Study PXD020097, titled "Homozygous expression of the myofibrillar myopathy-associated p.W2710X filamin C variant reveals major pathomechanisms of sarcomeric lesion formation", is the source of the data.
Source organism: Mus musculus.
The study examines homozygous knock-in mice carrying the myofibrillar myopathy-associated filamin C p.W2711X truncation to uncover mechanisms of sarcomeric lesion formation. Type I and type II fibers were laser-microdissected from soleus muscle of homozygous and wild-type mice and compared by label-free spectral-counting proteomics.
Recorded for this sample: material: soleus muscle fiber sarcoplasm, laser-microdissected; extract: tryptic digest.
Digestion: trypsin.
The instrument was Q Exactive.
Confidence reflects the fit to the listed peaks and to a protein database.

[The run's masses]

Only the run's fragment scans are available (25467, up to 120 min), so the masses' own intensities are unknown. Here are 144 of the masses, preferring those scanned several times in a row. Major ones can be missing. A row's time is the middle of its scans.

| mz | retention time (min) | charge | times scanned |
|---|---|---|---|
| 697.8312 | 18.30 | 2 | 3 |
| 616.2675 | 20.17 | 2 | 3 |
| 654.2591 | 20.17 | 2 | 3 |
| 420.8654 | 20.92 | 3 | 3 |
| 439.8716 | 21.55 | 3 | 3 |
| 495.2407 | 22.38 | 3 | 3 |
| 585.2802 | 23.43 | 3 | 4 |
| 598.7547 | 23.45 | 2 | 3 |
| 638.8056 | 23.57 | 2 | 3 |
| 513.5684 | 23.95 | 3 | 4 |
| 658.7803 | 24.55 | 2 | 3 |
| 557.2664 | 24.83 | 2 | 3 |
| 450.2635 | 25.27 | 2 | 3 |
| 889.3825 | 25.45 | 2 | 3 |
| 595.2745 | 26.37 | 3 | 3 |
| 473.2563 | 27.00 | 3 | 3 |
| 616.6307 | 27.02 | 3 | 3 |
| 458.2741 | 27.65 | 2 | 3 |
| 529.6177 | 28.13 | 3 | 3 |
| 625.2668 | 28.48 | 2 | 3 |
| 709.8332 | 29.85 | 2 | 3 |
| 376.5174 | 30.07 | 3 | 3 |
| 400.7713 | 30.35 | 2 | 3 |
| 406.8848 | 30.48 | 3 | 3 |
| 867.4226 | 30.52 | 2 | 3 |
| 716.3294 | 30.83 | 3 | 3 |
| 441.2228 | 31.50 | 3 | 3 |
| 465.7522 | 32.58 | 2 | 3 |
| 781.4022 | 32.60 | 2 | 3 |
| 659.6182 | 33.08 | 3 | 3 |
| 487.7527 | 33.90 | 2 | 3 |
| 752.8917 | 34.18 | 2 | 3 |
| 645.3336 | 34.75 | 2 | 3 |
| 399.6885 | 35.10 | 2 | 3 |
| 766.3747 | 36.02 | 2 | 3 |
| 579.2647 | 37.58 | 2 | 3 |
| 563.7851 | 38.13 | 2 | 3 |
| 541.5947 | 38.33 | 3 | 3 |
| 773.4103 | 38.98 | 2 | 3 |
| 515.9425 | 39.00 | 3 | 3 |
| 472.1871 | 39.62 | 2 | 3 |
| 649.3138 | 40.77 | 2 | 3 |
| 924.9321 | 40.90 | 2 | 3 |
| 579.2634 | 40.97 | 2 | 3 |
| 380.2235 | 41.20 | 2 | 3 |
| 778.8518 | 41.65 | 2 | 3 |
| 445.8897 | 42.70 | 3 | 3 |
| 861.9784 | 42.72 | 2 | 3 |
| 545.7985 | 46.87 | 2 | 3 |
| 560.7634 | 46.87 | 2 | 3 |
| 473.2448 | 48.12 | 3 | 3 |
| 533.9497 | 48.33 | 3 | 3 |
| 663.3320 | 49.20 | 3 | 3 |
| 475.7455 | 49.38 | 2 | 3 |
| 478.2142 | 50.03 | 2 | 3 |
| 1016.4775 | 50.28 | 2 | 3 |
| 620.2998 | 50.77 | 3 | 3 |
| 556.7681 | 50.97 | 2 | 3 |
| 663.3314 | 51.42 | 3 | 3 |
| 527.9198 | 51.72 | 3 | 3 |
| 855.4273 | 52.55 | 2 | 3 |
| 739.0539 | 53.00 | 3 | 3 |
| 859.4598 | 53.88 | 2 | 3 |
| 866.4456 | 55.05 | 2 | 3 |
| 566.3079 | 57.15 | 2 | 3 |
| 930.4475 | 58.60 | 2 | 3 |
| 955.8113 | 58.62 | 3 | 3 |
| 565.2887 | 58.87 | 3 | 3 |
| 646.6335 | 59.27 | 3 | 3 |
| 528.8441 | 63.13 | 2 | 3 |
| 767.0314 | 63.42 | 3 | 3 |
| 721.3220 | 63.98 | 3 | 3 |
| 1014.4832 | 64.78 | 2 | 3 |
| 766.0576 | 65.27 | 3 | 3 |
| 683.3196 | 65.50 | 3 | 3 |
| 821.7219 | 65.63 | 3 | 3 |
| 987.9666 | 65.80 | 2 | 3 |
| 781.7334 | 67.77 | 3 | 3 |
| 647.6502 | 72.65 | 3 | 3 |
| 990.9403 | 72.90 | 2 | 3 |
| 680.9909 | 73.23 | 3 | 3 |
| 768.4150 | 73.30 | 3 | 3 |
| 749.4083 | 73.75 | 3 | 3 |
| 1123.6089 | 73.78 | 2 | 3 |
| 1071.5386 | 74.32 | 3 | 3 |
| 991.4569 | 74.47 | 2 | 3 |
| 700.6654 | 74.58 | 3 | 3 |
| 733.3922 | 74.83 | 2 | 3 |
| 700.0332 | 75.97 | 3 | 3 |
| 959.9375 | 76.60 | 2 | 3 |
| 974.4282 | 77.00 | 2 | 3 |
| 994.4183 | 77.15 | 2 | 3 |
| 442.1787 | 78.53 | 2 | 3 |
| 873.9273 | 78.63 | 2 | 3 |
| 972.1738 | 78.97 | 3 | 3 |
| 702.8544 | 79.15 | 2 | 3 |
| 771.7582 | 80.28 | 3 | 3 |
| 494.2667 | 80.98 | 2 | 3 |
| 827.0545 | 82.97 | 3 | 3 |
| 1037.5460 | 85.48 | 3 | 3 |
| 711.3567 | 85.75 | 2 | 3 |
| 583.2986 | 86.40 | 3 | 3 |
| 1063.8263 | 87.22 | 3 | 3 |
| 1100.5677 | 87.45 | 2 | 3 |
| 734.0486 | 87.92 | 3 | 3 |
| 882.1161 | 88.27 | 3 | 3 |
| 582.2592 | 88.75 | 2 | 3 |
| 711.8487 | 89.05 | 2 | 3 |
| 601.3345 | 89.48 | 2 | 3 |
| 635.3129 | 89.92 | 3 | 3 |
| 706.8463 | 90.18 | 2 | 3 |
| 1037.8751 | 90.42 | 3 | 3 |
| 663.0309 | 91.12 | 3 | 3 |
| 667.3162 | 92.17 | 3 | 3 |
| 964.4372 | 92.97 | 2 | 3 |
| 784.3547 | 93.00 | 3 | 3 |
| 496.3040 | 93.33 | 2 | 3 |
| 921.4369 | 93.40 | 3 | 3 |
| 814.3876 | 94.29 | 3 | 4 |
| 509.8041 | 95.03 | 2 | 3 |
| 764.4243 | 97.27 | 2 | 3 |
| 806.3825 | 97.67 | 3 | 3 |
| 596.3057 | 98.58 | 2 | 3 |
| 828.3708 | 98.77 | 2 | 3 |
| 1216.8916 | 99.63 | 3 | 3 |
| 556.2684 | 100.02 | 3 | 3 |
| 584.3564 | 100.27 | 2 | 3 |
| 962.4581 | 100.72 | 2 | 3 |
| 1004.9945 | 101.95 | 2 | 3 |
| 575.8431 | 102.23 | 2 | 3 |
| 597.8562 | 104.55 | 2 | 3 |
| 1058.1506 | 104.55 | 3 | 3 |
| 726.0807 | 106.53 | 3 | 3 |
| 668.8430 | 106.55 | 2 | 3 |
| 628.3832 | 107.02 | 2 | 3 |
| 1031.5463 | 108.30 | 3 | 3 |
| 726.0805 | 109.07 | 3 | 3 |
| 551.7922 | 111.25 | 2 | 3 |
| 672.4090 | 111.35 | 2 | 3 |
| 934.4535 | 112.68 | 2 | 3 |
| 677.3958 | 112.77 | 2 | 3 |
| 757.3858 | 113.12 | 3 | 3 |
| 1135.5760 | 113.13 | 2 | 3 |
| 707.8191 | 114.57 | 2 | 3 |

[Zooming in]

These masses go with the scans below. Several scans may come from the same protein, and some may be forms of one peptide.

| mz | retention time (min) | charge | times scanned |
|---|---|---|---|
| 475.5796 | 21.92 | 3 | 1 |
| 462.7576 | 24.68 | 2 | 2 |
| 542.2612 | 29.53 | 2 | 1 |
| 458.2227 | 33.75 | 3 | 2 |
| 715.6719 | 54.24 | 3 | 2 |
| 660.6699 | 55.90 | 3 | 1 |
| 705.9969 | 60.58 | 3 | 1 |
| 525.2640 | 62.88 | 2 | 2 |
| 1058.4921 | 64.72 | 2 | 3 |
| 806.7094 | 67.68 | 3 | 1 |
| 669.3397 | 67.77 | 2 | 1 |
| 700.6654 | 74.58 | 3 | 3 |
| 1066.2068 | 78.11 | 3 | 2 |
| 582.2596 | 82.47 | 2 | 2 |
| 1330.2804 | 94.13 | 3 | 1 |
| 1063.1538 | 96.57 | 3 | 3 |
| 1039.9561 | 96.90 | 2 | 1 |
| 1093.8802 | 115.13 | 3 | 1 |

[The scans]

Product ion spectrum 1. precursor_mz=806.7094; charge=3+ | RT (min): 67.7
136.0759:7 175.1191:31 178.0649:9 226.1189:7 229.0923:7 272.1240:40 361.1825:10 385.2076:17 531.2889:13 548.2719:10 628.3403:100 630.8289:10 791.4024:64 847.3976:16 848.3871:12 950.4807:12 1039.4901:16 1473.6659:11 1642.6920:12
Peaks accounted for: 136.08 (Imm-Y); 175.12 (y1); 229.09 (int(NN)); 272.12 (b2); 361.18 (y3); 385.21 (b3); 531.29 (y5); 548.27 (b4); 628.34 (y6); 791.40 (y7); 847.40 (b7); 1039.49 (y9)
First choice: K(fo)DLYANNVMSGGTTM(ox)YPGIADR - doubtful; (fo)-KDLYANNVMSGGTTM(ox)YPGIADR - doubtful
Positional isomers that this scan does not fully resolve.
From: Actin, alpha skeletal muscle (Acta1, P68134), if the peptide is right

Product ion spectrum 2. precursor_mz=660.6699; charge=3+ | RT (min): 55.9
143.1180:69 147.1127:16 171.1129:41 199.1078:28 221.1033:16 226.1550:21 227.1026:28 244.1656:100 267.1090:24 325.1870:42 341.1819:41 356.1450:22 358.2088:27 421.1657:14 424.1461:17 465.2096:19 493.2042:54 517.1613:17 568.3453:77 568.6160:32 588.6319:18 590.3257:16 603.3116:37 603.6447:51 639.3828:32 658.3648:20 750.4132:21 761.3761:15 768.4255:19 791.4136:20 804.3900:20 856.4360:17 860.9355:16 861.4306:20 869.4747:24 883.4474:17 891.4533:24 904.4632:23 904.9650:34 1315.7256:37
Peaks accounted for: 143.12 (a2); 147.11 (y1); 171.11 (b2); 199.11 (int(PT)); 226.16 (y2-H2O); 227.10 (int(PE)); 244.17 (y2); 325.19 (int(PLN)); 341.18 (y3-NH3); 358.21 (y3); 517.16 (int(PEE(al)H)); 568.35 (y5); 639.38 (y6); 750.41 (y7-H2O); 768.43 (y7); 869.47 (y8)
First choice: VAPEEHPTLLTEAPLNPK with an aluminium ion in place of three protons (+23.958 Da) (unlocalised) - tentative
From: Actin, alpha skeletal muscle (Acta1, P68134) (or a close relative), if the peptide is right

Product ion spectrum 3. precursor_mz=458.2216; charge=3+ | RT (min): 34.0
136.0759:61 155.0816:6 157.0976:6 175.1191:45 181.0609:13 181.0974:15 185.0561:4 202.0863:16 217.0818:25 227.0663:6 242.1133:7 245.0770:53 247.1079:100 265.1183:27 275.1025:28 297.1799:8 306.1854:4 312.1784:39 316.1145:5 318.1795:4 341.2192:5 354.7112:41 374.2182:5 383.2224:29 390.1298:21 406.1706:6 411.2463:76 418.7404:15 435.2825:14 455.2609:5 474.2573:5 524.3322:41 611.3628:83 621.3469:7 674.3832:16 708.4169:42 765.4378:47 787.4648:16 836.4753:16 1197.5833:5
Peaks accounted for: 136.08 (Imm-Y); 155.08 (int(GP)); 175.12 (y1); 217.08 (int(DE-CO)); 227.07 (int(DE-H2O)); 242.11 (int(GPS)); 245.08 (int(DE)); 265.12 (a2); 275.10 (b2-H2O); 297.18 (y5-H2O^2+); 306.19 (y5^2+); 312.18 (y2); 316.11 (int(DEA)); 354.71 (y6^2+); 374.22 (y7-H2O^2+); 383.22 (y7^2+); 390.13 (b3-H2O); 411.25 (y3); 418.74 (y8^2+); 474.26 (y9-H2O^2+); 524.33 (y4); 611.36 (y5); 708.42 (y6); 765.44 (y7); 836.48 (y8)
First choice: EYDEAGPSIVHR - confident
From: Actin, alpha skeletal muscle (Acta1, P68134) (or a close relative)

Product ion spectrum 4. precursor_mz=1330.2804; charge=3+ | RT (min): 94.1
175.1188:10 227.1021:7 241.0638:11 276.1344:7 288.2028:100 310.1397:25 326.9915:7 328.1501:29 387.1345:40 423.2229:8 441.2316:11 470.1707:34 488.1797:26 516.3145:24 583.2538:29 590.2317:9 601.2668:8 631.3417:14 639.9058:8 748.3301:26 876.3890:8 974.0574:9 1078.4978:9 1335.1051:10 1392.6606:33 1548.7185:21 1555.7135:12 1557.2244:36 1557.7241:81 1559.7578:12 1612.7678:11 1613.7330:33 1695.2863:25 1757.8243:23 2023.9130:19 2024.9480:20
Peaks accounted for: 175.12 (y1); 227.10 (int(PE)); 276.13 (int(FQ)); 288.20 (y2); 310.14 (int(PET-H2O)); 328.15 (int(PET)); 387.13 (b3); 441.23 (int(PETL)); 470.17 (b4-H2O); 488.18 (b4); 516.31 (y4); 583.25 (b5-H2O); 601.27 (b5); 631.34 (y5); 748.33 (b6); 876.39 (b7); 1078.50 (y8); 1335.11 (y23^2+); 1392.66 (y11); 1548.72 (y27-NH3^2+); 1555.71 (y12); 1557.22 (y27^2+); 1557.72 (y27^2+ iso1); 1757.82 (y14); 2023.91 (y16)
First choice: C(cam)PETLFQPSFIGMESAGIHETTYNSIMK(fo)C(cam)DIDIR - tentative
From: Actin, alpha skeletal muscle (Acta1, P68134) (or a close relative), if the peptide is right

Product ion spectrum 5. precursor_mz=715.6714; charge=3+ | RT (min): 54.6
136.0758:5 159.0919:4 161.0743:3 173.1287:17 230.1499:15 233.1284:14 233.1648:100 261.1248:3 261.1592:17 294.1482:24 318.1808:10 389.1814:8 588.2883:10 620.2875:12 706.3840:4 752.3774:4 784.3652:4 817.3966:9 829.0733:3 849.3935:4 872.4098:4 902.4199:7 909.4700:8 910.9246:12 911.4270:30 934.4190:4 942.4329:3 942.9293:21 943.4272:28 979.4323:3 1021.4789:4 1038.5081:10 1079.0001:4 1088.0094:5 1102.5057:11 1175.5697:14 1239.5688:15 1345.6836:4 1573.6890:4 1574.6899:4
Peaks accounted for: 136.08 (Imm-Y); 230.15 (y2-CH4SO); 233.16 (a2); 261.12 (int(IM(ox))); 261.16 (b2); 294.15 (y2); 318.18 (b3); 588.29 (y10-CH4SO^2+); 620.29 (y10^2+); 872.41 (y7); 909.47 (y8-CH4SO); 910.92 (y17-CH4SO^2+); 934.42 (y17-NH3^2+); 942.93 (y17^2+); 943.43 (y17^2+ iso1); 1038.51 (y9-CH4SO); 1102.51 (y9); 1175.57 (y10-CH4SO); 1239.57 (y10)
First choice: FIGMESAGIHETTYNSIM(ox)K - fairly confident
From: Actin, alpha skeletal muscle (Acta1, P68134) (or a close relative)

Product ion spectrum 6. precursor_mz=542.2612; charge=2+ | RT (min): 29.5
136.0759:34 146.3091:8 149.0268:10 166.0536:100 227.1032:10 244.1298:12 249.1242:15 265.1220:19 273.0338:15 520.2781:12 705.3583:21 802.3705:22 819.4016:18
Peaks accounted for: 136.08 (Imm-Y); 166.05 (y1); 227.10 (b2-NH3); 244.13 (b2); 265.12 (y2); 520.28 (b4); 705.36 (b6); 802.37 (b7-NH3); 819.40 (b7)
First choice: KDLYANNVM(ox) - confident
From: Actin, alpha skeletal muscle (Acta1, P68134)

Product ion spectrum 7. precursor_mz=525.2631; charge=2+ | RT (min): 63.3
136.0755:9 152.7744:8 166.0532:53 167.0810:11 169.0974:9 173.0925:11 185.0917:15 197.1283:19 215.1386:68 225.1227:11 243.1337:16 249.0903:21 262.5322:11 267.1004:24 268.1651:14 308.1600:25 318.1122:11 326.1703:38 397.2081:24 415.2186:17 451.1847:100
Peaks accounted for: 166.05 (y1); 167.08 (int(PS-H2O)); 169.10 (int(AP)); 173.09 (int(TA)); 185.09 (int(PS)); 215.14 (a2); 225.12 (b2-H2O); 243.13 (b2); 249.09 (y2-H2O); 267.10 (y2); 326.17 (b3-H2O); 397.21 (b4-H2O); 415.22 (b4); 451.18 (y4)
First choice: EITALAPSTM(ox) - confident
From: Actin, alpha skeletal muscle (Acta1, P68134) (or a close relative)

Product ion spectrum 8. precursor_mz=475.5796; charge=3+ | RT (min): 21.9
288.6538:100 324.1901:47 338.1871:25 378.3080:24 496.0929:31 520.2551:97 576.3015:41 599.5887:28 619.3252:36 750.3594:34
Peaks accounted for: 288.65 (b5^2+); 338.19 (b6^2+); 520.26 (y5); 576.30 (b5); 619.33 (y6); 750.36 (y7)
First choice: PRHQGVMVGMGQK - fairly confident
From: Actin, alpha skeletal muscle (Acta1, P68134) (or a close relative)

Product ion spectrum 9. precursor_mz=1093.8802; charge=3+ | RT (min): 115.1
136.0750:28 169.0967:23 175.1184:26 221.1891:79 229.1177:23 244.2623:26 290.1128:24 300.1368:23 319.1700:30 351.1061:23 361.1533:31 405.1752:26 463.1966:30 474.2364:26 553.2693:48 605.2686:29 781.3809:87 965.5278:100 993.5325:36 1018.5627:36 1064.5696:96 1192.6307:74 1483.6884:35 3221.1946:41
Peaks accounted for: 136.08 (Imm-Y); 169.10 (int(PA)); 175.12 (y1); 229.12 (int(LS(fo))); 300.14 (int(PAM)); 319.17 (y3); 361.15 (b3); 463.20 (int(PAMY)); 474.24 (b4); 553.27 (y5); 781.38 (y7); 993.53 (y9); 1064.57 (y10); 1192.63 (y11)
First choice: MTQIMFETFNVPAMYVAIQAVLS(fo)LYASGR - tentative
From: Actin, alpha skeletal muscle (Acta1, P68134) (or a close relative), if the peptide is right

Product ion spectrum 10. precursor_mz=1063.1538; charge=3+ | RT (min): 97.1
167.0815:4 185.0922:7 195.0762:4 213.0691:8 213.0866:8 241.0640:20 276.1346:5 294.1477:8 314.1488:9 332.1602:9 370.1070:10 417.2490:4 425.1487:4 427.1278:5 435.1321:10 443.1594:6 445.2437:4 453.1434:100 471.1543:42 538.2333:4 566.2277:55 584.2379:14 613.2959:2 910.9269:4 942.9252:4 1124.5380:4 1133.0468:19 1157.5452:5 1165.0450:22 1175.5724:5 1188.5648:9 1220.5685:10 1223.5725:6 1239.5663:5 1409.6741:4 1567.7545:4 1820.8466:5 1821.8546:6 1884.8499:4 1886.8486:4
Peaks accounted for: 167.08 (int(PS-H2O)); 185.09 (int(PS)); 213.07 (a2); 241.06 (b2); 276.13 (int(FQ)); 294.15 (y2); 314.15 (int(PSF-H2O)); 332.16 (int(PSF)); 370.11 (b3); 443.16 (a4); 445.24 (int(PSFI)); 453.14 (b4-H2O); 471.15 (b4); 566.23 (b5-H2O); 584.24 (b5); 910.93 (y17-CH4SO^2+); 942.93 (y17^2+); 1133.05 (y21-CH4SO^2+); 1165.05 (y21^2+); 1175.57 (y10-CH4SO); 1220.57 (y22-NH3^2+); 1239.57 (y10); 1409.67 (y12); 1567.75 (y14); 1820.85 (y17-CH4SO); 1821.85 (y17-CH4SO iso1); 1884.85 (y17)
First choice: C(pyrocam)PETLFQPSFIGMESAGIHETTYNSIM(ox)K - tentative
From: Actin, alpha skeletal muscle (Acta1, P68134) (or a close relative), if the peptide is right

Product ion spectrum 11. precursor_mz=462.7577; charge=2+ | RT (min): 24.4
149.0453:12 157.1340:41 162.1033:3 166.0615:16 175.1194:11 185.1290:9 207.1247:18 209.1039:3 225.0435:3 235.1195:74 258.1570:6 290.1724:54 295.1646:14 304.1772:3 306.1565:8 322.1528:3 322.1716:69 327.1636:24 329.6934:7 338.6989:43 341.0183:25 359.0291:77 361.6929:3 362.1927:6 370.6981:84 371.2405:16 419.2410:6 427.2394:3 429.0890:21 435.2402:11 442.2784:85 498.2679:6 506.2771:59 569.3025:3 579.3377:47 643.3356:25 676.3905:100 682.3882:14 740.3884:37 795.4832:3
Peaks accounted for: 157.13 (a2); 175.12 (y1); 185.13 (b2); 258.16 (y2-CH4SO); 290.17 (y5-CH4SO^2+); 306.16 (int(PHA)); 322.15 (y2); 322.17 (y5^2+); 338.70 (y6-CH4SO^2+); 370.70 (y6^2+); 371.24 (y3-CH4SO); 419.24 (b4); 427.24 (y7^2+); 435.24 (y3); 442.28 (y4-CH4SO); 506.28 (y4); 579.34 (y5-CH4SO); 643.34 (y5); 676.39 (y6-CH4SO); 740.39 (y6)
First choice: ALPHAIM(ox)R - confident
From: Actin, alpha skeletal muscle (Acta1, P68134) (or a close relative)

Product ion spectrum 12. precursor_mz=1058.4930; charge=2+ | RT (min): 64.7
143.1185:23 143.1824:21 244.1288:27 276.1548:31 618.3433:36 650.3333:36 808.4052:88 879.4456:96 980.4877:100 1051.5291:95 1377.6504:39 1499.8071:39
Peaks accounted for: 143.12 (a2); 244.13 (int(ATA)); 276.15 (y2); 650.33 (y6); 808.41 (y8); 879.45 (y9); 980.49 (y10); 1051.53 (y11); 1377.65 (y14-CH4SO)
First choice: VALDFENEM(ox)ATAASSSSLEK - fairly confident
From: Actin, alpha skeletal muscle (Acta1, P68134) (or a close relative)

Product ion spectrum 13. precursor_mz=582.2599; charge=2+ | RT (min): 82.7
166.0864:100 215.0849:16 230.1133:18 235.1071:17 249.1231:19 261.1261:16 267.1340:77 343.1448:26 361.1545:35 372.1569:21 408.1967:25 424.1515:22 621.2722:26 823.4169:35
Peaks accounted for: 166.09 (y1); 215.08 (b2-H2O); 230.11 (int(TQ)); 249.12 (y2-H2O); 261.13 (int(IM(ox))); 267.13 (y2); 343.14 (b3-H2O); 361.15 (b3); 408.20 (int(IM(ox)F)); 424.15 (int(M(ox)FE)); 621.27 (b5)
First choice: MTQIM(ox)FETF - confident
From: Actin, alpha skeletal muscle (Acta1, P68134) (or a close relative)

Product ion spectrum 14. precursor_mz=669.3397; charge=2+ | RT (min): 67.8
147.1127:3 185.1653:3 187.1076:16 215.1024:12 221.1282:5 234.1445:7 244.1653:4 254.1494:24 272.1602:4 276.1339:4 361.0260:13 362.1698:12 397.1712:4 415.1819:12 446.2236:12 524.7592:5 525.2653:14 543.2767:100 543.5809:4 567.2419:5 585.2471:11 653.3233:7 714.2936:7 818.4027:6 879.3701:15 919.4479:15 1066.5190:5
Peaks accounted for: 147.11 (y1); 234.14 (y2); 244.17 (a3); 254.15 (b3-H2O); 272.16 (b3); 276.13 (int(FQ)); 397.17 (int(PPDS)); 446.22 (y4); 524.76 (y9-H2O^2+); 525.27 (y5-H2O); 543.28 (y5); 653.32 (y6-H2O); 818.40 (y7); 919.45 (y8); 1066.52 (y9)
First choice: ASLFTFQPPDSK - confident
From: Synaptopodin-2 (Synpo2, Q91YE8)

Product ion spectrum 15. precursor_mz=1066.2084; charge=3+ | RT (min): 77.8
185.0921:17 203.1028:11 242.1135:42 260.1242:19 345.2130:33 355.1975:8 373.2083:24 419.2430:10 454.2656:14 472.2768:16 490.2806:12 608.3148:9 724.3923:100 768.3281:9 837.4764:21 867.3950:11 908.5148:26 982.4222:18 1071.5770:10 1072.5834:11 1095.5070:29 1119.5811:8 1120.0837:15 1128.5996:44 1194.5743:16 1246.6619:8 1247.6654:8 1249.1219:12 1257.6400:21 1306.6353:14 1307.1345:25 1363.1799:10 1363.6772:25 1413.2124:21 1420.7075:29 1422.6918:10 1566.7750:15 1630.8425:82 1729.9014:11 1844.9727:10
Peaks accounted for: 185.09 (b2-H2O); 203.10 (b2); 242.11 (b3-H2O); 260.12 (b3); 345.21 (a4); 355.20 (b4-H2O); 373.21 (b4); 419.24 (y3); 454.27 (b5-H2O); 472.28 (b5); 490.28 (y4); 724.39 (y6); 837.48 (y7); 908.51 (y8); 1071.58 (y9); 1072.58 (y9 iso1); 1119.58 (y20^2+); 1120.08 (y20^2+ iso1); 1128.60 (y10); 1249.12 (y23^2+); 1257.64 (y11); 1306.64 (y24^2+); 1307.13 (y24^2+ iso1); 1363.18 (y25^2+); 1363.68 (y25^2+ iso1); 1420.71 (y12); 1566.78 (b16); 1630.84 (y14); 1729.90 (y15)
First choice: TTGIVLDSGDGVTHNVPIYEGYALPHAIMR - confident
From: Actin, alpha skeletal muscle (Acta1, P68134) (or a close relative)

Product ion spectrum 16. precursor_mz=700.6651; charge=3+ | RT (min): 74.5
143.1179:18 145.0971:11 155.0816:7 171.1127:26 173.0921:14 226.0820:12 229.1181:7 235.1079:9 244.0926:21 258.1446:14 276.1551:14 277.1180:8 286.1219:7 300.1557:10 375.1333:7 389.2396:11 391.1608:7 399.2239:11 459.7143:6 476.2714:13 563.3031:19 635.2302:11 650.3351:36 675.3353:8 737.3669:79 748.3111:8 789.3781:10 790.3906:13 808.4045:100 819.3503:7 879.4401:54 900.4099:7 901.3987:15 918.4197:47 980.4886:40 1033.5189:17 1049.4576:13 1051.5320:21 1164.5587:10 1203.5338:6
Relative to scan 12, the neutral mass is about 16.00 Da lighter. Recurring here: scan 12's y2, y6, y8, y9, y10 and y11.
Peaks accounted for: 143.12 (a2); 145.10 (int(AT-CO)); 155.08 (int(AT-H2O)); 171.11 (b2); 173.09 (int(AT)); 226.08 (int(EN-H2O)); 229.12 (int(LD)); 244.09 (int(EN)); 258.14 (y2-H2O); 276.16 (y2); 277.12 (int(FE)); 300.16 (int(ALD)); 375.13 (int(NEM)); 389.24 (y3); 391.16 (int(FEN)); 399.22 (b4); 476.27 (y4); 563.30 (y5); 650.34 (y6); 675.34 (b6); 737.37 (y7); 789.38 (b7); 790.39 (y8-H2O); 808.40 (y8); 879.44 (y9); 900.41 (b8-H2O); 901.40 (b8-NH3); 918.42 (b8); 980.49 (y10); 1033.52 (y11-H2O); 1049.46 (b9); 1051.53 (y11); 1164.56 (y12-H2O); 1203.53 (b11-H2O)
First choice: VALDFENEMATAASSSSLEK - confident
From: Actin, alpha skeletal muscle (Acta1, P68134) (or a close relative)

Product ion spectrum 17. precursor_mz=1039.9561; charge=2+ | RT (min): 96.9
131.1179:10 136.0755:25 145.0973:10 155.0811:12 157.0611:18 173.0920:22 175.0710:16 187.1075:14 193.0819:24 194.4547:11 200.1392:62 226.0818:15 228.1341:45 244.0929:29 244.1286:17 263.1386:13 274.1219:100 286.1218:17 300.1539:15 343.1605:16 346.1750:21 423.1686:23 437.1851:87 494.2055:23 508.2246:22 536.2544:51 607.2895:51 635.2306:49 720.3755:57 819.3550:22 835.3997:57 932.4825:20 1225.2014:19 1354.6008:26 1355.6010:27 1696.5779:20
Peaks accounted for: 136.08 (Imm-Y); 145.10 (int(AT-CO)); 155.08 (int(AT-H2O)); 173.09 (int(AT)); 175.07 (y2-H2O); 193.08 (y2); 226.08 (int(EN-H2O)); 244.09 (int(EN)); 244.13 (int(ATA)); 263.14 (int(YV)); 274.12 (b2); 300.15 (int(ALD)); 423.17 (int(C(cam)YV)); 437.19 (b3); 494.21 (int(C(cam)YVA)); 536.25 (b4); 607.29 (b5); 720.38 (b6); 835.40 (b7); 1354.60 (b11); 1355.60 (b11 iso1)
First choice: LC(cam)YVALDFENEMATAASSS - fairly confident
From: Actin, alpha skeletal muscle (Acta1, P68134) (or a close relative)

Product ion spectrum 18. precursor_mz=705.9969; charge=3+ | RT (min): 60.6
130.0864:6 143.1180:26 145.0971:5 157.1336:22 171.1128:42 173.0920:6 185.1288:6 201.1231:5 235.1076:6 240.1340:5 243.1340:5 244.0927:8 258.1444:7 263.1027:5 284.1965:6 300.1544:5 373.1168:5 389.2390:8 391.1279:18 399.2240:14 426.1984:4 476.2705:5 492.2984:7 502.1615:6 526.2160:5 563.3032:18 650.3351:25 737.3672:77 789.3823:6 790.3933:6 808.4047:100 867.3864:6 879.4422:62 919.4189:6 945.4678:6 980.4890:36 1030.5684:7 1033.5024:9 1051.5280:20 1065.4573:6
Same neutral mass as scan 12, at another charge, but 4 min earlier. Recurring here: scan 12's y6, y8, y9, y10 and y11.
Peaks accounted for: 130.09 (y1-NH3); 143.12 (a2); 145.10 (int(AT-CO)); 157.13 (int(AL-CO)); 171.11 (b2); 173.09 (int(AT)); 185.13 (int(AL)); 201.12 (int(SL)); 235.11 (int(DF-CO)); 243.13 (int(LE)); 244.09 (int(EN)); 258.14 (y2-H2O); 263.10 (int(DF)); 284.20 (b3); 300.15 (int(ALD)); 373.12 (int(NEM(ox)-H2O)); 389.24 (y3); 391.13 (int(NEM(ox))); 399.22 (b4); 476.27 (y4); 563.30 (y5); 650.34 (y6); 737.37 (y7); 789.38 (b7); 790.39 (y8-H2O); 808.40 (y8); 879.44 (y9); 980.49 (y10); 1051.53 (y11); 1065.46 (b9)
First choice: VALDFENEM(ox)ATAASSSSLEK - confident
From: Actin, alpha skeletal muscle (Acta1, P68134) (or a close relative)

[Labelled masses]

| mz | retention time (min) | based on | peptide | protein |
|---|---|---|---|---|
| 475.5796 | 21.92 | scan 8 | PRHQGVMVGMGQK | Acta1 (or a close relative) |
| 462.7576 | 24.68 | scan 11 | ALPHAIM(ox)R | Acta1 (or a close relative) |
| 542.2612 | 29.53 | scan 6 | KDLYANNVM(ox) | Acta1 |
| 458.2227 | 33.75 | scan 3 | EYDEAGPSIVHR | Acta1 (or a close relative) |
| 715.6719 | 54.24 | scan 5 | FIGMESAGIHETTYNSIM(ox)K | Acta1 (or a close relative) |
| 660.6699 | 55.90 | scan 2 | VAPEEHPTLLTEAPLNPK, carrying an aluminium ion in place of three protons (+23.958 Da) at an undetermined site (only a guess) | Acta1 (or a close relative), if the peptide is right |
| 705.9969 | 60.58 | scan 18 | VALDFENEM(ox)ATAASSSSLEK | Acta1 (or a close relative) |
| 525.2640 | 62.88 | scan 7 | EITALAPSTM(ox) | Acta1 (or a close relative) |
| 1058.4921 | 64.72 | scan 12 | VALDFENEM(ox)ATAASSSSLEK | Acta1 (or a close relative) |
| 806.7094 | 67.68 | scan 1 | K(fo)DLYANNVMSGGTTM(ox)YPGIADR (only a guess) | Acta1, if the peptide is right |
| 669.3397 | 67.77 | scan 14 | ASLFTFQPPDSK | Synpo2 |
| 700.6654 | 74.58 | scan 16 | VALDFENEMATAASSSSLEK | Acta1 (or a close relative) |
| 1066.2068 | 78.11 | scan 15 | TTGIVLDSGDGVTHNVPIYEGYALPHAIMR | Acta1 (or a close relative) |
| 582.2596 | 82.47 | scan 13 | MTQIM(ox)FETF | Acta1 (or a close relative) |
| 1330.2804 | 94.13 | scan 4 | C(cam)PETLFQPSFIGMESAGIHETTYNSIMK(fo)C(cam)DIDIR (only a guess) | Acta1 (or a close relative), if the peptide is right |
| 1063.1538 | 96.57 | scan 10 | C(pyrocam)PETLFQPSFIGMESAGIHETTYNSIM(ox)K (only a guess) | Acta1 (or a close relative), if the peptide is right |
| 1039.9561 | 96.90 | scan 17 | LC(cam)YVALDFENEMATAASSS | Acta1 (or a close relative) |
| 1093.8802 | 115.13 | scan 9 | MTQIMFETFNVPAMYVAIQAVLS(fo)LYASGR (only a guess) | Acta1 (or a close relative), if the peptide is right |

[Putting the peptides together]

- Scans 3, 5, 6, 7, 8, 11, 12, 13, 15, 16, 17 and 18: 10 peptides of Actin, alpha skeletal muscle (Acta1, P68134). These scans cover residues 40-52, 121-129, 150-179, 218-240, 268-286, 293-301, 318-327 and 363-374 of its 377 residues. 9 of the peptides could also come from a close relative. Scans 1, 2, 4, 9 and 10 may belong here too.